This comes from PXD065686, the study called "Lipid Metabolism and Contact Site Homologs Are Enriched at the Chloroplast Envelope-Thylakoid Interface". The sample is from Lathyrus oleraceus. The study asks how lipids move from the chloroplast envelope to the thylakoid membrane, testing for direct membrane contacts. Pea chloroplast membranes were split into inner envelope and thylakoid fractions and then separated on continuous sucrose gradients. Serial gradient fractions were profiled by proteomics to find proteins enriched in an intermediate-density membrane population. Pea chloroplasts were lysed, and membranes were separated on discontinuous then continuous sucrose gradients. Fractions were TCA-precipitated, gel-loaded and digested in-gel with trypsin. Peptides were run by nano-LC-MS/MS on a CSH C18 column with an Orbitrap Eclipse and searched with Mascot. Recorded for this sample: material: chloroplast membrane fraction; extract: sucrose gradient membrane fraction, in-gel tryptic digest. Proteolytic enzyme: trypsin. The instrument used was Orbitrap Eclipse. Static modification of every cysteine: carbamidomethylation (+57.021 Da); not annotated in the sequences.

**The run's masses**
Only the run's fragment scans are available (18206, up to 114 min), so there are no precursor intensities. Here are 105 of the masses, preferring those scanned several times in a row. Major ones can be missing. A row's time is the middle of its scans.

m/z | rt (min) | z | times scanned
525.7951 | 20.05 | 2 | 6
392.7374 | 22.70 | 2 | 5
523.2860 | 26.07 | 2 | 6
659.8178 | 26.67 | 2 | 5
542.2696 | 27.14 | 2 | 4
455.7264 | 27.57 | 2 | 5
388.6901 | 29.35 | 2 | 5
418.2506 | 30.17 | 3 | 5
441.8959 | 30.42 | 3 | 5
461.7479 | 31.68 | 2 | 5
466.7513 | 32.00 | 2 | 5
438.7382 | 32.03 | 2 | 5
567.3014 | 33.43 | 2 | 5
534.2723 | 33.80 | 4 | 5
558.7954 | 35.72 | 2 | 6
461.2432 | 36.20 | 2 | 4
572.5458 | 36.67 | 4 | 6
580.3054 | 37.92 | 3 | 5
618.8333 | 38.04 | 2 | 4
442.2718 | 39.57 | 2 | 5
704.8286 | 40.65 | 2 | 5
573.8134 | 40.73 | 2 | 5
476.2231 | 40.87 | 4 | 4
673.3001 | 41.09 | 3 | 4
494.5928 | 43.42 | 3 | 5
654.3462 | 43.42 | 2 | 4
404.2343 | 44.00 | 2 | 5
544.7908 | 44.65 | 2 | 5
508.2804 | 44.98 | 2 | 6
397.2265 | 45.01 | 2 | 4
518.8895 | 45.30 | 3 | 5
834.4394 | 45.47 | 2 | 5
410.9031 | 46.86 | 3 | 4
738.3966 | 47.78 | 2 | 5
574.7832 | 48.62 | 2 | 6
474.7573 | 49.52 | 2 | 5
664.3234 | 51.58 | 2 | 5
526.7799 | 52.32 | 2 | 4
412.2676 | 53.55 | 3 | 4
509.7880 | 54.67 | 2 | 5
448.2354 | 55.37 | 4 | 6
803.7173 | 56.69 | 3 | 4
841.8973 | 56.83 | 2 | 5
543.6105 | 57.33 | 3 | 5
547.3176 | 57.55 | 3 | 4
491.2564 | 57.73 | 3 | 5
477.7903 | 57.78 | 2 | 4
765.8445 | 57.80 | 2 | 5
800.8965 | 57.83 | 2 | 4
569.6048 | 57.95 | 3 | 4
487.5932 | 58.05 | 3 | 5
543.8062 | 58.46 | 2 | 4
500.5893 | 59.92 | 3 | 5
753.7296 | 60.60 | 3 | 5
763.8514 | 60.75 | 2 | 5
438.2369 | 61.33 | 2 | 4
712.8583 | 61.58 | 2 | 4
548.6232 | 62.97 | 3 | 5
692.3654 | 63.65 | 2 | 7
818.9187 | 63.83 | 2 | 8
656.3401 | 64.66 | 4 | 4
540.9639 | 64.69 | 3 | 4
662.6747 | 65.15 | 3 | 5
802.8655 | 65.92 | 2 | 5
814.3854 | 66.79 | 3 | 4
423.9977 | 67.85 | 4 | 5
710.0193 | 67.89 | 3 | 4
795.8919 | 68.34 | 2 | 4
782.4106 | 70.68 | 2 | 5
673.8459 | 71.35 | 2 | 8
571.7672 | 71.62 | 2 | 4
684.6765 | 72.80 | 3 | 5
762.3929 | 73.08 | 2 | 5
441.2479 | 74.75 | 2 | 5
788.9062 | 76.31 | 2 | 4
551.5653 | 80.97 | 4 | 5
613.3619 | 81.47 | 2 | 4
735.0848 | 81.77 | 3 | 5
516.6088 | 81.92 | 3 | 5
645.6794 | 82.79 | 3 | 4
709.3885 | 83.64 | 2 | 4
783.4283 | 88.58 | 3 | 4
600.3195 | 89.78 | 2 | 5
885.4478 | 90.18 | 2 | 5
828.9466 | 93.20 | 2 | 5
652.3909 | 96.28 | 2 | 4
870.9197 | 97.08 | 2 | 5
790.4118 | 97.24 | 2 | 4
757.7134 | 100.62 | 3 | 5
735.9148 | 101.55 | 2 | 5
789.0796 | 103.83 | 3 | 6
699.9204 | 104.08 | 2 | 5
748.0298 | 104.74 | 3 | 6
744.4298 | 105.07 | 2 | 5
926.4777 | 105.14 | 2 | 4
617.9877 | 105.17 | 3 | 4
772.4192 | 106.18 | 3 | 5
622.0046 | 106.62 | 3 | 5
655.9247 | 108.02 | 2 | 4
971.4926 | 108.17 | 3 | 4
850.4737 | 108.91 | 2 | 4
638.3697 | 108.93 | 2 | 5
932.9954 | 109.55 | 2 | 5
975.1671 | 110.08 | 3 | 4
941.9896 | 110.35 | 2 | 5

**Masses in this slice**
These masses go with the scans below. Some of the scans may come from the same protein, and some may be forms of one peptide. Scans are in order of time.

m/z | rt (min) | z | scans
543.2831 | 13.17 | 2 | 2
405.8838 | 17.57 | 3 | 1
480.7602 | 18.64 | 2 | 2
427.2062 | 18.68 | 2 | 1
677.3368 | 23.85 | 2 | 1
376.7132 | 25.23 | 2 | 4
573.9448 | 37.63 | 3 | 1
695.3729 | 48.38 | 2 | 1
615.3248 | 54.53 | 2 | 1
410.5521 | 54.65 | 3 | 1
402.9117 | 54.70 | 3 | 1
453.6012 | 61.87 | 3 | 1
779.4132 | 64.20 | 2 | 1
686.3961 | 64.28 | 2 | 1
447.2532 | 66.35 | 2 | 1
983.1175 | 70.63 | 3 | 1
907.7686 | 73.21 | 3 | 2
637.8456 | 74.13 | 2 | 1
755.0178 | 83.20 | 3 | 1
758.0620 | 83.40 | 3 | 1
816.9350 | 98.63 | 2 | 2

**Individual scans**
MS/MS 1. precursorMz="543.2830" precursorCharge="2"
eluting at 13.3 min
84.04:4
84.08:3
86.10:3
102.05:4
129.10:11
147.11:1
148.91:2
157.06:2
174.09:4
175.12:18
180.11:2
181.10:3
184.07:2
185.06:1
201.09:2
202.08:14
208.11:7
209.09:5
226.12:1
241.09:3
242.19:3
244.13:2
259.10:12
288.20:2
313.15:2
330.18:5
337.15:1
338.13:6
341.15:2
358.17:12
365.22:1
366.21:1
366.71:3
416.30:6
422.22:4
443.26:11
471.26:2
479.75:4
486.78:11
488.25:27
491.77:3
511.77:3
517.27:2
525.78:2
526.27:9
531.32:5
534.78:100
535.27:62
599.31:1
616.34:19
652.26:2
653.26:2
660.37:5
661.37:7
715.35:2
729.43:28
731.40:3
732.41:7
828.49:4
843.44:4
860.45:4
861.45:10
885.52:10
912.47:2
Annotated peaks: 84.04 imm E-H2O; 84.08 imm K-NH3; 86.10 imm L/I; 102.05 imm E; 175.12 y1; 208.11 b2-H2O; 209.09 b2-NH3; 226.12 b2; 288.20 y2; 337.15 b3-H2O; 338.13 b3-NH3; 366.21 y6^2+; 416.30 y3; 531.32 y4; 652.26 b6-H2O; 660.37 y5; 731.40 y6; 860.45 y7
Peptide matches: {"QPEAEDKIR": "99%"}

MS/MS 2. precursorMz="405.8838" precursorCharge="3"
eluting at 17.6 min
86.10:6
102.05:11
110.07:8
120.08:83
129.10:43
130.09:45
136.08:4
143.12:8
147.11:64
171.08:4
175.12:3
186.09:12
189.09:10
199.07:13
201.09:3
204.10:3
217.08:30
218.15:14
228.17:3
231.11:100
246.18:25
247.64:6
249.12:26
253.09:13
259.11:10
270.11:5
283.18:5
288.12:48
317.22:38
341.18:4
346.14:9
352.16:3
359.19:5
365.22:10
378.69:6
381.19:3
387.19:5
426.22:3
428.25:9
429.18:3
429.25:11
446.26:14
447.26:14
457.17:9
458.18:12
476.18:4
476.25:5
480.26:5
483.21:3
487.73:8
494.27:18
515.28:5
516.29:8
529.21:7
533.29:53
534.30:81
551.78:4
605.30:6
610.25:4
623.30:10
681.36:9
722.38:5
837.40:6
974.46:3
Annotated peaks: 86.10 imm L/I; 102.05 imm E; 110.07 imm H; 120.08 imm F; 129.10 y1-H2O; 130.09 y1-NH3; 147.11 y1; 218.15 y2; 247.64 b4^2+; 352.16 HDV internal; 365.22 y3; 381.19 KHD internal; 426.22 b7^2+; 487.73 y8^2+; 494.27 b4; 551.78 y9^2+; 605.30 y5-H2O; 623.30 y5; 722.38 b6; 837.40 y7; 974.46 y8
Peptide matches: {"LKHDVEEFAK": "99%"}

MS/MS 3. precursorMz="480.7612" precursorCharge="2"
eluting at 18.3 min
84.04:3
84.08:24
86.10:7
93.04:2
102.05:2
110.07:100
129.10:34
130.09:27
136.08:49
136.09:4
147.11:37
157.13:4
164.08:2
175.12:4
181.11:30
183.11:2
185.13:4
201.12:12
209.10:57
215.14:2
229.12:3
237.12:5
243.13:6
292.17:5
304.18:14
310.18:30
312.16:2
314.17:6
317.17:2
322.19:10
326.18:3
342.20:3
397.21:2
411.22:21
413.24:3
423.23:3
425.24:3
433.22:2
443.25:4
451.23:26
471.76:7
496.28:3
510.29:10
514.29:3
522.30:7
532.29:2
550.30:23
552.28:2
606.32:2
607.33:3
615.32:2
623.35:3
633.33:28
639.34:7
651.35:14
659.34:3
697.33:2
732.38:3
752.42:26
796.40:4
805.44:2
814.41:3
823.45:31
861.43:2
Annotated peaks: 84.04 imm E-H2O; 84.08 imm K-NH3; 86.10 imm L/I; 102.05 imm E; 110.07 imm H; 129.10 y1-H2O; 130.09 y1-NH3; 136.08 imm Y; 147.11 y1; 157.13 AL-CO internal; 181.11 a2; 183.11 VT-H2O internal; 185.13 AL internal; 201.12 VT internal; 209.10 b2; 215.14 LE-CO internal; 229.12 EV internal; 243.13 LE internal; 292.17 y2-H2O; 304.18 b3-H2O; 310.18 y2; 314.17 ALE internal; 317.17 b6-H2O^2+; 322.19 b3; 326.18 b6^2+; 342.20 LEV internal; 411.22 y3; 413.24 ALEV internal; 423.23 a4; 443.25 LEVT internal; 451.23 b4; 471.76 precursor-H2O^2+; 510.29 y4; 522.30 a5; 532.29 b5-H2O; 550.30 b5; 623.35 a6; 633.33 b6-H2O; 639.34 y5; 651.35 b6; 752.42 y6; 796.40 b7-H2O; 805.44 y7-H2O; 814.41 b7; 823.45 y7
Peptide matches: {"HALEVTYK": "99%"}

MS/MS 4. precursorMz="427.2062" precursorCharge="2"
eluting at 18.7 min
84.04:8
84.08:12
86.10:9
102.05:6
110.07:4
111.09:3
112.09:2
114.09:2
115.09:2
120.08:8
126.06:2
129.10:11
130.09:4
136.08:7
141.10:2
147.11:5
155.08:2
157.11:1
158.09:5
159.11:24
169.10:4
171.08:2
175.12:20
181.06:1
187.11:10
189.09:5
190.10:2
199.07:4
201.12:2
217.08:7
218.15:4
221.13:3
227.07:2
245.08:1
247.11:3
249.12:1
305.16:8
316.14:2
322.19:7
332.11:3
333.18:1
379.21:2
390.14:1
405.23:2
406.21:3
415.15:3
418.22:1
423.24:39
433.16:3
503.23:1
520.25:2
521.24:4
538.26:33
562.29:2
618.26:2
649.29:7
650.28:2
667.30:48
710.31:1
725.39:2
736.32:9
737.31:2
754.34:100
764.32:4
Annotated peaks: 84.04 imm E-H2O; 102.05 imm E; 112.09 imm R-NH3; 120.08 imm F; 157.11 y1-H2O; 158.09 y1-NH3; 159.11 a2; 169.10 b2-H2O; 175.12 y1; 187.11 b2; 189.09 SE-CO internal; 199.07 SE-H2O internal; 217.08 SE internal; 221.13 TF-CO internal; 227.07 ED-H2O internal; 245.08 ED internal; 249.12 TF internal; 305.16 y2-NH3; 322.19 y2; 332.11 SED internal; 405.23 y3-H2O; 406.21 y3-NH3; 423.24 y3; 433.16 SEDT internal; 520.25 y4-H2O; 521.24 y4-NH3; 538.26 y4; 649.29 y5-H2O; 650.28 y5-NH3; 667.30 y5; 736.32 y6-H2O; 737.31 y6-NH3; 754.34 y6
Peptide matches: {"VSEDTFR": "99%"}

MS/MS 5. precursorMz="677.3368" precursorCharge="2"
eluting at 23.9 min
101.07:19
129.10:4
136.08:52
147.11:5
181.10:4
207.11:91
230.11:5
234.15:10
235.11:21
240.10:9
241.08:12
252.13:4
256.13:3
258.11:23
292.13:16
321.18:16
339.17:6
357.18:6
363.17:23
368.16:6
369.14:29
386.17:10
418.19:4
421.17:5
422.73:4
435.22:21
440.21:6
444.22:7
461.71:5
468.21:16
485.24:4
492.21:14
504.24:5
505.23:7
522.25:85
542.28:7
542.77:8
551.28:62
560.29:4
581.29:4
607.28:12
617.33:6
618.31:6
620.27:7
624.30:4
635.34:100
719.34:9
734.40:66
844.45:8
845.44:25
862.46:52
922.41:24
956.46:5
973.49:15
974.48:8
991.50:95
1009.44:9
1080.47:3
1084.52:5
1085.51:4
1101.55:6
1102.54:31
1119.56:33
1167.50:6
Annotated peaks: 101.07 imm Q; 129.10 y1-H2O; 136.08 imm Y; 147.11 y1; 207.11 a2; 230.11 QE-CO internal; 234.15 y2; 235.11 b2; 240.10 QE-H2O internal; 258.11 QE internal; 292.13 YQ internal; 321.18 y3; 339.17 EQV-H2O internal; 357.18 EQV internal; 363.17 b3; 368.16 QEQ-H2O internal; 386.17 QEQ internal; 418.19 y4-NH3; 421.17 YQE internal; 422.73 y8-H2O^2+; 435.22 y4; 485.24 QEQV internal; 492.21 b4; 504.24 y5-H2O; 505.23 y5-NH3; 522.25 y5; 551.28 y10-H2O^2+; 560.29 y10^2+; 617.33 y6-H2O; 618.31 y6-NH3; 620.27 b5; 635.34 y6; 719.34 b6; 734.40 y7; 844.45 y8-H2O; 845.44 y8-NH3; 862.46 y8; 973.49 y9-H2O; 974.48 y9-NH3; 991.50 y9; 1101.55 y10-H2O; 1119.56 y10
Peptide matches: {"AYQEQVLSNSSK": "99%"}

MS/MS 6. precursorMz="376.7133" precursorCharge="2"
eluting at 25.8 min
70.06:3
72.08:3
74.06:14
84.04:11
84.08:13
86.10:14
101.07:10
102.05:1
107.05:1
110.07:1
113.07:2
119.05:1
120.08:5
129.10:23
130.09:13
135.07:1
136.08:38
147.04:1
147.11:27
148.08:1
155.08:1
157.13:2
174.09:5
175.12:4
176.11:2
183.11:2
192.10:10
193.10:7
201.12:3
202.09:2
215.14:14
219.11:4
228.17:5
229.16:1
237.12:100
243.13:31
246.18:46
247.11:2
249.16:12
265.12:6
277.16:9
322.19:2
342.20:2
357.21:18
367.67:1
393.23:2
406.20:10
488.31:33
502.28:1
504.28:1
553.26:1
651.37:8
Annotated peaks: no ion series assigned
Peptide matches: no confident match

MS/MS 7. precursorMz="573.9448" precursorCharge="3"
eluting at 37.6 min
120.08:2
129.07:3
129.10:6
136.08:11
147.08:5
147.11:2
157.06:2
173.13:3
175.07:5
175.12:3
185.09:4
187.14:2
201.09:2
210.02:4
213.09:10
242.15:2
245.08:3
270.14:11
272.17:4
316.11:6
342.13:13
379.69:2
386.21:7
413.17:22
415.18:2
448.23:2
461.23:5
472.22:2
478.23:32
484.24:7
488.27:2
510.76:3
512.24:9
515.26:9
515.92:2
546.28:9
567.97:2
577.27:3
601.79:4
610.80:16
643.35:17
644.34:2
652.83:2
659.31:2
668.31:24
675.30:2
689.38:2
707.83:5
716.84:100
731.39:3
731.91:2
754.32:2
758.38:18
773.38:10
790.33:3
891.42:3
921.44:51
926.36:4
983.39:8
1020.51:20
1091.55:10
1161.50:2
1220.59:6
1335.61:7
Annotated peaks: 136.08 imm Y; 147.08 a2; 157.06 b2-H2O; 175.07 b2; 175.12 y1; 185.09 PD-CO internal; 201.09 EA internal; 213.09 PD internal; 245.08 DE internal; 270.14 b3-H2O; 272.17 y2; 316.11 DEA internal; 342.13 PDE internal; 379.69 y6^2+; 386.21 y3; 413.17 PDEA internal; 415.18 DEAV internal; 461.23 y7^2+; 478.23 y12^3+; 510.76 y8^2+; 512.24 PDEAV internal; 515.26 y4; 515.92 y13^3+; 546.28 y9^2+; 601.79 y10-H2O^2+; 610.80 y10^2+; 643.35 y5; 659.31 y11-H2O^2+; 668.31 y11^2+; 675.30 PDEAVY internal; 707.83 y12-H2O^2+; 716.84 y12^2+; 758.38 y6; 773.38 y13^2+; 921.44 y7; 1020.51 y8; 1091.55 y9; 1220.59 y10; 1335.61 y11
Peptide matches: {"SSLPDEAVYDKENPR": "99%"}

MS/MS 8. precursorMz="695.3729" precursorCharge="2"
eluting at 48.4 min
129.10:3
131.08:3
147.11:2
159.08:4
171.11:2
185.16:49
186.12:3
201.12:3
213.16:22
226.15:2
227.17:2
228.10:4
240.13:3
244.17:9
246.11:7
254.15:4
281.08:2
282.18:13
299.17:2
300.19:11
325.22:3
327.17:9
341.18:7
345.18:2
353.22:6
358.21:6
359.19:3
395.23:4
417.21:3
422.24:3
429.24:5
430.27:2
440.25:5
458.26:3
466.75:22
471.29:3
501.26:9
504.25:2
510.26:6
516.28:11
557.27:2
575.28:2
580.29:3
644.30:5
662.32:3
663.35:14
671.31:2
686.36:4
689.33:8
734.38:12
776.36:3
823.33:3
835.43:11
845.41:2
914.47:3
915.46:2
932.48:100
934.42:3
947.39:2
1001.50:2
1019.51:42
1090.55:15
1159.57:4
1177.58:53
Annotated peaks: 129.10 y1-H2O; 131.08 SA-CO internal; 147.11 y1; 159.08 SA internal; 185.16 a2; 201.12 LS internal; 213.16 b2; 226.15 y2-H2O; 228.10 SAS-H2O internal; 244.17 y2; 246.11 SAS internal; 282.18 b3-H2O; 300.19 b3; 341.18 y3-NH3; 353.22 b4-H2O; 358.21 y3; 359.19 LSAS internal; 417.21 PTAF internal; 429.24 y4; 430.27 a5; 440.25 b5-H2O; 458.26 b5; 466.75 y9^2+; 501.26 y10-H2O^2+; 504.25 PTAFS internal; 510.26 y10^2+; 516.28 y5; 575.28 PTAFSA internal; 580.29 y12-H2O^2+; 663.35 y6; 734.38 y7; 835.43 y8; 914.47 y9-H2O; 915.46 y9-NH3; 932.48 y9; 1001.50 y10-H2O; 1019.51 y10; 1090.55 y11; 1159.57 y12-H2O; 1177.58 y12
Peptide matches: {"VLSASPTAFSANPK": "99%"}

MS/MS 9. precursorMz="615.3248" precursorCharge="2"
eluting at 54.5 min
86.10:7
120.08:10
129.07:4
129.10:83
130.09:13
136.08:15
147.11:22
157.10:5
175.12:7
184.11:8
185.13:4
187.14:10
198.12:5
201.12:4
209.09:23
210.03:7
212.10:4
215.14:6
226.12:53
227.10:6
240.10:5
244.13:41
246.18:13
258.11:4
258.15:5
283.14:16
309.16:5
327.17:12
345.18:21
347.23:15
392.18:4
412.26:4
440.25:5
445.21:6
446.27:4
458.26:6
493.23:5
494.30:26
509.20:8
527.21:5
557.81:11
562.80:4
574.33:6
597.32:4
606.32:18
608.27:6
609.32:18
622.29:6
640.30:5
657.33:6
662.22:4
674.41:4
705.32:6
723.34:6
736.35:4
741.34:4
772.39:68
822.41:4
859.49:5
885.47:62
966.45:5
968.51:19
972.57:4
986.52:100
Annotated peaks: 86.10 imm L/I; 120.08 imm F; 129.10 y1-H2O; 130.09 y1-NH3; 136.08 imm Y; 147.11 y1; 187.14 TI-CO internal; 201.12 TV internal; 215.14 TI internal; 226.12 b2-H2O; 227.10 b2-NH3; 244.13 b2; 246.18 y2; 327.17 b3-H2O; 345.18 b3; 347.23 y3; 392.18 IYD internal; 440.25 b4-H2O; 458.26 b4; 493.23 TIYD internal; 494.30 y4; 527.21 YDFT internal; 557.81 y9^2+; 606.32 precursor-H2O^2+; 609.32 y5; 736.35 b6; 772.39 y6; 885.47 y7; 966.45 b8-H2O; 968.51 y8-H2O; 986.52 y8
Peptide matches: {"DKTIYDFTVK": "99%"}

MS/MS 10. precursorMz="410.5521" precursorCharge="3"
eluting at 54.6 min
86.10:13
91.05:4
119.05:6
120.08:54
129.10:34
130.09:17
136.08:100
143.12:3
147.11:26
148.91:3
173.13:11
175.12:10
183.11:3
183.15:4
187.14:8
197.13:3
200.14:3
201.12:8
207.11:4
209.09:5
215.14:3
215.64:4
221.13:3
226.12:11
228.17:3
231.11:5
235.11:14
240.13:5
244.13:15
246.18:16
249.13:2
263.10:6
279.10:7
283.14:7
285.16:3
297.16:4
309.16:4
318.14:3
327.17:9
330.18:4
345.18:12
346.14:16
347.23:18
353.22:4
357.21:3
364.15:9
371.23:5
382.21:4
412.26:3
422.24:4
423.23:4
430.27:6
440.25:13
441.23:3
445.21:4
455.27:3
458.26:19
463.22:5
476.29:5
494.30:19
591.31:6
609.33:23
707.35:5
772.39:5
Same neutral mass as scan 9, in a different charge state and at about the same time. The peaks in common include that scan's b3, b4, y1, y2, y3, y4, y5 and y6.
Annotated peaks: 86.10 imm L/I; 120.08 imm F; 129.10 y1-H2O; 130.09 y1-NH3; 136.08 imm Y; 147.11 y1; 173.13 TV-CO internal; 183.11 TV-H2O internal; 187.14 TI-CO internal; 197.13 TI-H2O internal; 201.12 TV internal; 215.14 TI internal; 221.13 FT-CO internal; 226.12 b2-H2O; 228.17 y2-H2O; 231.11 FT-H2O internal; 235.11 DF-CO internal; 244.13 b2; 246.18 y2; 249.13 FT internal; 263.10 DF internal; 279.10 YD internal; 327.17 b3-H2O; 345.18 b3; 346.14 DFT-H2O internal; 347.23 y3; 364.15 DFT internal; 430.27 a4; 440.25 b4-H2O; 441.23 b4-NH3; 458.26 b4; 463.22 DFTV internal; 476.29 y4-H2O; 494.30 y4; 591.31 y5-H2O; 609.33 y5; 772.39 y6
Peptide matches: {"DKTIYDFTVK": "99%"}

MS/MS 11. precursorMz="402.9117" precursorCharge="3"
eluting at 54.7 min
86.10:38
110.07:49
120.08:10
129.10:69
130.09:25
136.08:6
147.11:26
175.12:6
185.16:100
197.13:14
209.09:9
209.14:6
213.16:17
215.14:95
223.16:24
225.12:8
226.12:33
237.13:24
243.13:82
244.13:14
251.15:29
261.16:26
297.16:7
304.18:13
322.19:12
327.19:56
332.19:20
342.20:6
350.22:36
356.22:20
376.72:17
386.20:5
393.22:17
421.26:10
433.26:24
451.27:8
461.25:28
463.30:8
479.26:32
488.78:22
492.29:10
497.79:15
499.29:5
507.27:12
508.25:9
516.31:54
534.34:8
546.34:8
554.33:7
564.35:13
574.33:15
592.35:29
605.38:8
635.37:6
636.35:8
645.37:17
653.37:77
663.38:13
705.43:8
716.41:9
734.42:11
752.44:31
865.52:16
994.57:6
Annotated peaks: 86.10 imm L/I; 110.07 imm H; 129.10 y1-H2O; 130.09 y1-NH3; 147.11 y1; 185.16 a2; 209.14 VH-CO internal; 213.16 b2; 215.14 LE-CO internal; 223.16 HI-CO internal; 225.12 LE-H2O internal; 237.13 VH internal; 243.13 LE internal; 244.13 y2-NH3; 251.15 HI internal; 261.16 y2; 322.19 HIA internal; 327.19 y6^2+; 332.19 y3; 342.20 b3; 350.22 LVH internal; 356.22 LEL internal; 376.72 y7^2+; 386.20 y4-NH3; 393.22 HIAA internal; 421.26 VHIA internal; 463.30 LVHI internal; 479.26 ELVH internal; 488.78 y9-H2O^2+; 497.79 y9^2+; 499.29 y5-NH3; 516.31 y5; 554.33 y10^2+; 636.35 y6-NH3; 653.37 y6; 752.44 y7; 865.52 y8; 994.57 y9
Peptide matches: {"VLELVHIAANK": "99%"}

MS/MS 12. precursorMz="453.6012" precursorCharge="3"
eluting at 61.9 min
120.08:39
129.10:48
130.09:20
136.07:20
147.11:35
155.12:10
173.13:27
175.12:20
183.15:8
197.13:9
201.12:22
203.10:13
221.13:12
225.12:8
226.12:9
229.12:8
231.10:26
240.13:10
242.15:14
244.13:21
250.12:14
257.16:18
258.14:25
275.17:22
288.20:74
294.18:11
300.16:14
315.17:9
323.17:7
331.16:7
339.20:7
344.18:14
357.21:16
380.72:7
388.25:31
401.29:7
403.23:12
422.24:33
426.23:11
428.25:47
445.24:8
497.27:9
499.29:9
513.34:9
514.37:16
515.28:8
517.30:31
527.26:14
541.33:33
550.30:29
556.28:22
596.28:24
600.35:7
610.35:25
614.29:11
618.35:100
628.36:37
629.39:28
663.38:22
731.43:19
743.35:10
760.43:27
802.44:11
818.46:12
Annotated peaks: 129.10 y1-H2O; 130.09 y1-NH3; 147.11 y1; 226.12 b2-H2O; 244.13 b2; 257.16 y2-H2O; 258.14 y2-NH3; 275.17 y2; 300.16 DIA internal; 339.20 b3-H2O; 344.18 LTE internal; 357.21 b3; 388.25 y3; 428.25 b4; 499.29 y4-H2O; 513.34 a5; 517.30 y4; 541.33 b5; 610.35 b6-H2O; 618.35 y5; 628.36 b6; 731.43 y6; 818.46 y7
Peptide matches: {"KDIALSLTELQK": "99%"}

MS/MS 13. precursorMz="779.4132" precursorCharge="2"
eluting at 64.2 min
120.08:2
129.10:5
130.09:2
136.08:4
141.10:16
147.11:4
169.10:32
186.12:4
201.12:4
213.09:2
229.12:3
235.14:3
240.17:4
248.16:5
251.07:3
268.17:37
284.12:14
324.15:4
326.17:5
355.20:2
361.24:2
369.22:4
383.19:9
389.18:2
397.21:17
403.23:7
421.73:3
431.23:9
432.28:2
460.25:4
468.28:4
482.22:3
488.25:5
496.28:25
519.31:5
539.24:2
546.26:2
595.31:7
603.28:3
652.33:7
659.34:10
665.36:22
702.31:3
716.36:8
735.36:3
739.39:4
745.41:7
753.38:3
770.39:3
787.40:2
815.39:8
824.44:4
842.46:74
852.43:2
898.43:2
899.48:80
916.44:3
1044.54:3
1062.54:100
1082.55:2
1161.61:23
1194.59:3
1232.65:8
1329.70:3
Annotated peaks: 129.10 y1-H2O; 130.09 y1-NH3; 136.08 imm Y; 141.10 PA-CO internal; 147.11 y1; 169.10 PA internal; 201.12 a2; 213.09 DP internal; 229.12 b2; 248.16 y2; 268.17 PAV internal; 284.12 DPA internal; 324.15 PPE internal; 326.17 b3; 361.24 y3; 369.22 a4; 383.19 DPAV internal; 397.21 b4; 421.73 y8^2+; 431.23 PAVY internal; 432.28 y4; 468.28 a5; 482.22 PPESA internal; 488.25 PAVYG internal; 496.28 b5; 519.31 y5; 595.31 PPESAI internal; 659.34 b6; 665.36 y13^2+; 716.36 b7; 745.41 y7; 824.44 y8-H2O; 842.46 y8; 899.48 y9; 1044.54 y10-H2O; 1062.54 y10; 1161.61 y11; 1232.65 y12; 1329.70 y13
Peptide matches: {"LDPAVYGPPESAITK": "99%"}

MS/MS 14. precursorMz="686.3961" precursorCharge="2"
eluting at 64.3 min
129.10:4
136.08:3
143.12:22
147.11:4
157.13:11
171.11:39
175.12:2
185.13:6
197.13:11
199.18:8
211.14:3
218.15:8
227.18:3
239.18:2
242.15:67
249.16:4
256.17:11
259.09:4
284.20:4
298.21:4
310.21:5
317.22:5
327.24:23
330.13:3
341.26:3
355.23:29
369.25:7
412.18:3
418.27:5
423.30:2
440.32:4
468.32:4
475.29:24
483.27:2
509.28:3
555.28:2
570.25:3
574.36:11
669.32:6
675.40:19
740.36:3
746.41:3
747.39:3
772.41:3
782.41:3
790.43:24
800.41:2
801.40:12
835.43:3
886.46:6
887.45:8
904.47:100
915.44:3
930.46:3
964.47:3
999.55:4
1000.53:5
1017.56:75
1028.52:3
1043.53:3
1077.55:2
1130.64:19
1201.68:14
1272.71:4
Annotated peaks: 129.10 y1-H2O; 143.12 a2; 147.11 y1; 157.13 AL-CO internal; 171.11 b2; 185.13 AL internal; 199.18 LI-CO internal; 218.15 y2; 227.18 LI internal; 242.15 b3; 256.17 AAL internal; 298.21 ALI internal; 317.22 y3; 327.24 a4; 355.23 b4; 369.25 AALI internal; 418.27 y4; 440.32 a5; 468.32 b5; 475.29 y5; 509.28 y10^2+; 574.36 y6; 675.40 y7; 772.41 y8-H2O; 790.43 y8; 886.46 y9-H2O; 887.45 y9-NH3; 904.47 y9; 999.55 y10-H2O; 1000.53 y10-NH3; 1017.56 y10; 1130.64 y11; 1201.68 y12; 1272.71 y13
Peptide matches: {"VAALINDTVGTVAK": "99%"}

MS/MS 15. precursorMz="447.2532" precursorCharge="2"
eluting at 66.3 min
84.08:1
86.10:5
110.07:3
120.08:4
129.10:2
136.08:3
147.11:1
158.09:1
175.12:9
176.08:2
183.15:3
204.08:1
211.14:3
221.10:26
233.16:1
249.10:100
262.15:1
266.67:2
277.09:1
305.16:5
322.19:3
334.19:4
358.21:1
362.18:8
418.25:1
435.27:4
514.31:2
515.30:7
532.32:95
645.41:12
Annotated peaks: no ion series assigned
Peptide matches: no confident match

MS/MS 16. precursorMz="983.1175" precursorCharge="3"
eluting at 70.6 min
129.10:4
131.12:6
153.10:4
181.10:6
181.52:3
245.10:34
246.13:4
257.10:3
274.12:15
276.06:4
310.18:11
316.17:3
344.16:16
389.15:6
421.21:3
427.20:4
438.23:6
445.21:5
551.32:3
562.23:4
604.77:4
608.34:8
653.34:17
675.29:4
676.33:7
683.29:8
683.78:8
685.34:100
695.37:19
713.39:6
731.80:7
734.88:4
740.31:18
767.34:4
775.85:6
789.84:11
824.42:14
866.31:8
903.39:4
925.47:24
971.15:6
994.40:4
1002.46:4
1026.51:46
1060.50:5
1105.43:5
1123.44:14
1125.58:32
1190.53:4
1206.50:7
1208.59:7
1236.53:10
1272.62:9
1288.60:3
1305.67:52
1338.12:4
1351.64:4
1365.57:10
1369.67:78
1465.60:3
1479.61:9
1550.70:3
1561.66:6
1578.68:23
Annotated peaks: 129.10 y1-H2O; 245.10 PM[Oxidation] internal; 246.13 a2; 274.12 b2; 276.06 CD internal; 310.18 y2; 344.16 VPM[Oxidation] internal; 389.15 b3; 421.21 y3-NH3; 438.23 y3; 445.21 PM[Oxidation]VT internal; 551.32 y4; 562.23 b9^2+; 608.34 y5; 653.34 y12-CH4SO^2+; 676.33 y12-H2O^2+; 683.29 b11^2+; 685.34 y12^2+; 695.37 y6; 731.80 b12-NH3^2+; 734.88 y13^2+; 740.31 b12^2+; 789.84 b13^2+; 824.42 y7; 866.31 b7; 925.47 y8; 994.40 b8; 1026.51 y9; 1105.43 b9-H2O; 1123.44 b9; 1125.58 y10; 1236.53 b10; 1272.62 y11; 1305.67 y12-CH4SO; 1365.57 b11; 1369.67 y12; 1479.61 b12; 1550.70 a13; 1561.66 b13-NH3; 1578.68 b13
Peptide matches: {"LCDSTCEKELENVPM[Oxidation]VTTESGLQYK": "99%"}

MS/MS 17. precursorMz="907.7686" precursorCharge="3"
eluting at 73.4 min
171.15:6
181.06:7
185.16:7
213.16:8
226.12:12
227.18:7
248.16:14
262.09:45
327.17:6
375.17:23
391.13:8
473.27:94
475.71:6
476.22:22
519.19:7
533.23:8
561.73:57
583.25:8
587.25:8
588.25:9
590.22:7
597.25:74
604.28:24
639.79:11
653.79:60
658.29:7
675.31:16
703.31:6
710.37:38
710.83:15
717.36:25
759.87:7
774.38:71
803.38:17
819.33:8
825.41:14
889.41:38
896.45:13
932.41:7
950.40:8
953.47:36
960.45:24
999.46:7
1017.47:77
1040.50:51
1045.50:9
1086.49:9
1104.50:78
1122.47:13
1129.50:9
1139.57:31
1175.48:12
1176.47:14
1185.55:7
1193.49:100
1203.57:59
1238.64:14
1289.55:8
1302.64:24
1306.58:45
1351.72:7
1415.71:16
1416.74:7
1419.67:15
Annotated peaks: no ion series assigned
Peptide matches: unassigned

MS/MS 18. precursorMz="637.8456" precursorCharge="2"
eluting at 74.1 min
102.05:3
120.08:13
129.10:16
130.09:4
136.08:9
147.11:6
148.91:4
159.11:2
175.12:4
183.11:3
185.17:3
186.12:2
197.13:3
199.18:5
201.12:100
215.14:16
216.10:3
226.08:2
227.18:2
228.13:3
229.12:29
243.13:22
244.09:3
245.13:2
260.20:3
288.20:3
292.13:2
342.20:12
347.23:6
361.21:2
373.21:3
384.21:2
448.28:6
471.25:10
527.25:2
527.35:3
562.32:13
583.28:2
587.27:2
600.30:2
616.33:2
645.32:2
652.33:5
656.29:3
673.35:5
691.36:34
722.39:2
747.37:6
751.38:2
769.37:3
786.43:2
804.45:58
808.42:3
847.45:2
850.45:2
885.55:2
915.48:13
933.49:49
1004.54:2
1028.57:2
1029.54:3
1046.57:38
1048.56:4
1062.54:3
Annotated peaks: 102.05 imm E; 129.10 y1-H2O; 130.09 y1-NH3; 147.11 y1; 199.18 IL-CO internal; 201.12 a2; 215.14 LE-CO internal; 216.10 NT internal; 226.08 EN-H2O internal; 227.18 IL internal; 229.12 b2; 243.13 LE internal; 244.09 EN internal; 260.20 y2; 342.20 b3; 347.23 y3; 448.28 y4; 471.25 b4; 562.32 y5; 673.35 y6-H2O; 691.36 y6; 786.43 y7-H2O; 804.45 y7; 915.48 y8-H2O; 933.49 y8; 1028.57 y9-H2O; 1029.54 y9-NH3; 1046.57 y9
Peptide matches: {"DILEIENTSLK": "99%"}

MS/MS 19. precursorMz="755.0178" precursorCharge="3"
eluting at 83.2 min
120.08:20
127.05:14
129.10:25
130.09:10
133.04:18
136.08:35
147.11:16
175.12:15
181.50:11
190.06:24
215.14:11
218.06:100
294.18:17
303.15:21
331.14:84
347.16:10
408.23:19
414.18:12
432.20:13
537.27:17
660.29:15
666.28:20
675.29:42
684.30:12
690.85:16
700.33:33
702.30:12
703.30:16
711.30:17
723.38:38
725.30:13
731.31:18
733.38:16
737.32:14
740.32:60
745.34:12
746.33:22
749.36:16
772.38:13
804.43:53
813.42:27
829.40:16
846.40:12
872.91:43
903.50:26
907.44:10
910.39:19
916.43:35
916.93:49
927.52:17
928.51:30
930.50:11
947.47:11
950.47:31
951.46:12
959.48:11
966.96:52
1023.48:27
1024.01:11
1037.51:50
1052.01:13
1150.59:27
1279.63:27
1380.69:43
Annotated peaks: 120.08 imm F; 129.10 y1-H2O; 130.09 y1-NH3; 133.04 a1; 136.08 imm Y; 147.11 y1; 190.06 a2; 215.14 LT internal; 218.06 b2; 294.18 y2; 303.15 a3; 331.14 b3; 408.23 y3; 414.18 b4-H2O; 432.20 b4; 537.27 y4; 690.85 y11^2+; 700.33 y5; 702.30 b7-H2O; 772.38 y12^2+; 813.42 y6; 829.40 y13^2+; 872.91 y14^2+; 916.43 y15^2+; 916.93 y15^2+ 13C; 950.47 y7; 966.96 y16^2+; 1037.51 y8; 1052.01 y18^2+; 1150.59 y9; 1279.63 y10; 1380.69 y11
Peptide matches: {"CGLTSSNYTELSHLYENFK": "99%"}

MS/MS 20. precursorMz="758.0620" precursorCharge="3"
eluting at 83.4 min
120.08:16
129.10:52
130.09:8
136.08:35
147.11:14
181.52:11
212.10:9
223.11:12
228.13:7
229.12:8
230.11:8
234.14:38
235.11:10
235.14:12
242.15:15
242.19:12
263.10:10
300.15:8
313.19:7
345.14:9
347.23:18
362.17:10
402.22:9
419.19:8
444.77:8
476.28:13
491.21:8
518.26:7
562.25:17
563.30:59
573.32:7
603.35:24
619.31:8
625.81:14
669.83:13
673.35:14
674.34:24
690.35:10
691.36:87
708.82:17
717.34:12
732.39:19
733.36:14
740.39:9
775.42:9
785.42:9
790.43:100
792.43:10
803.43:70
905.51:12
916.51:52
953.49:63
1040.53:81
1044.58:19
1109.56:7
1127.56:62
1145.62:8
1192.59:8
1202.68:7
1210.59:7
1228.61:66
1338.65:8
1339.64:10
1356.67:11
Annotated peaks: 120.08 imm F; 129.10 y1-H2O; 130.09 y1-NH3; 136.08 imm Y; 147.11 y1; 212.10 QT-H2O internal; 228.13 VQ internal; 229.12 VE internal; 230.11 QT internal; 234.14 y2; 235.11 DF-CO internal; 242.15 LQ internal; 242.19 b2; 263.10 DF internal; 300.15 VEA internal; 313.19 ALQ internal; 345.14 QSE internal; 347.23 y3; 362.17 DFV internal; 402.22 b7^2+; 476.28 y4; 491.21 DFVE internal; 563.30 y5; 573.32 b10^2+; 603.35 b5; 669.83 y12-H2O^2+; 673.35 y6-H2O; 674.34 y6-NH3; 691.36 y6; 732.39 b6; 733.36 b13-NH3^2+; 785.42 b7-H2O; 790.43 y7; 803.43 b7; 916.51 b8; 953.49 y8; 1040.53 y9; 1044.58 b9; 1109.56 y10-H2O; 1127.56 y10; 1145.62 b10; 1210.59 y11-H2O; 1228.61 y11; 1338.65 y12-H2O; 1339.64 y12-NH3; 1356.67 y12
Peptide matches: {"LKDFVEALQTSSYVQSEISK": "99%"}

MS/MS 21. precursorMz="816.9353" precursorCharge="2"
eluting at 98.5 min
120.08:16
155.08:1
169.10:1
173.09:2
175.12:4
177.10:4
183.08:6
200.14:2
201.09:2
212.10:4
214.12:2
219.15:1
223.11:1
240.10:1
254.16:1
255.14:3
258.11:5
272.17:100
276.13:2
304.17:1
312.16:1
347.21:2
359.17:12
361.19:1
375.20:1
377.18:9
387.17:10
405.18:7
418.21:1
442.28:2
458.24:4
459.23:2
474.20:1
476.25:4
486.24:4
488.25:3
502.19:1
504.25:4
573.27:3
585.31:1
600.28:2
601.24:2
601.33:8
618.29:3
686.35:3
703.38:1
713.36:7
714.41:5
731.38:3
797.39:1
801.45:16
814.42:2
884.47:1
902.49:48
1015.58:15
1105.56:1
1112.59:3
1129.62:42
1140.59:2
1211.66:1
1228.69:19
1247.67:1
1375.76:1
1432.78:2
Annotated peaks: no ion series assigned
Peptide matches: unknown

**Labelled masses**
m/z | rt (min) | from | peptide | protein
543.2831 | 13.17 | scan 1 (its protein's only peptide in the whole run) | QPEAEDKIR | ATP synthase subunit alpha (A0A9D5A1N3) (rests on one peptide)
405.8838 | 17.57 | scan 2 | LKHDVEEFAK | Serine hydroxymethyltransferase, mitochondrial (P34899)
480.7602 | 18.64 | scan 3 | HALEVTYK | Nuclease associated modular domain-containing protein (A0A9D4ZV72)
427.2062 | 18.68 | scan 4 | VSEDTFR | Uncharacterized protein (A0A9D4W8E9)
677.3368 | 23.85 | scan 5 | AYQEQVLSNSSK | Serine hydroxymethyltransferase, mitochondrial (P34899)
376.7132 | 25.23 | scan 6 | unlabelled | -
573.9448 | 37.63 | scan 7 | SSLPDEAVYDKENPR | Serine hydroxymethyltransferase, mitochondrial (P34899)
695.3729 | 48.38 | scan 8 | VLSASPTAFSANPK | Dolichyl-diphosphooligosaccharide--protein glycosyltransferase 48 kDa subunit (A0A9D4VS27)
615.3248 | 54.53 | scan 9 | DKTIYDFTVK | Phospholipid hydroperoxide glutathione peroxidase, chloroplastic (O24296)
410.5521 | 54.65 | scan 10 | DKTIYDFTVK | Phospholipid hydroperoxide glutathione peroxidase, chloroplastic (O24296)
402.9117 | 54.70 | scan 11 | VLELVHIAANK | Serine hydroxymethyltransferase, mitochondrial (P34899)
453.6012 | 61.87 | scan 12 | KDIALSLTELQK | ATP synthase subunit gamma, mitochondrial (A0A9D4X9X4)
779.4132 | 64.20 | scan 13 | LDPAVYGPPESAITK | Lipoxygenase (A0A9D4VJQ2)
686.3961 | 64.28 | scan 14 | VAALINDTVGTVAK | Phosphotransferase (A0A9D4YPW2)
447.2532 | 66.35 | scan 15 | unlabelled | -
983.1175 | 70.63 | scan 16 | LCDSTCEKELENVPM[Oxidation]VTTESGLQYK | peptidylprolyl isomerase (A0A9D4VVT5)
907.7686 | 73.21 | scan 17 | unlabelled | -
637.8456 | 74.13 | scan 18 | DILEIENTSLK | Phosphotransferase (A0A9D4YPW2)
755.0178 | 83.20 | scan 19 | CGLTSSNYTELSHLYENFK | Phospholipid hydroperoxide glutathione peroxidase, chloroplastic (O24296)
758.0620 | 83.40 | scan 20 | LKDFVEALQTSSYVQSEISK | Serine hydroxymethyltransferase, mitochondrial (P34899)
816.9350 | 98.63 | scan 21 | unlabelled | -

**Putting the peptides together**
- Scans 2, 5, 7, 11 and 20: 5 peptides of Serine hydroxymethyltransferase, mitochondrial (P34899). These scans cover residues 31-45, 355-366, 405-415 and 473-502 of its 518 residues.
- Scans 9, 10 and 19: 2 peptides of Phospholipid hydroperoxide glutathione peroxidase, chloroplastic (O24296). These scans cover residues 76-85 and 111-129 of its 236 residues.
- Scans 14 and 18: 2 peptides of Phosphotransferase (KIW84_011206, A0A9D4YPW2). These scans cover residues 222-235 and 378-388 of its 496 residues.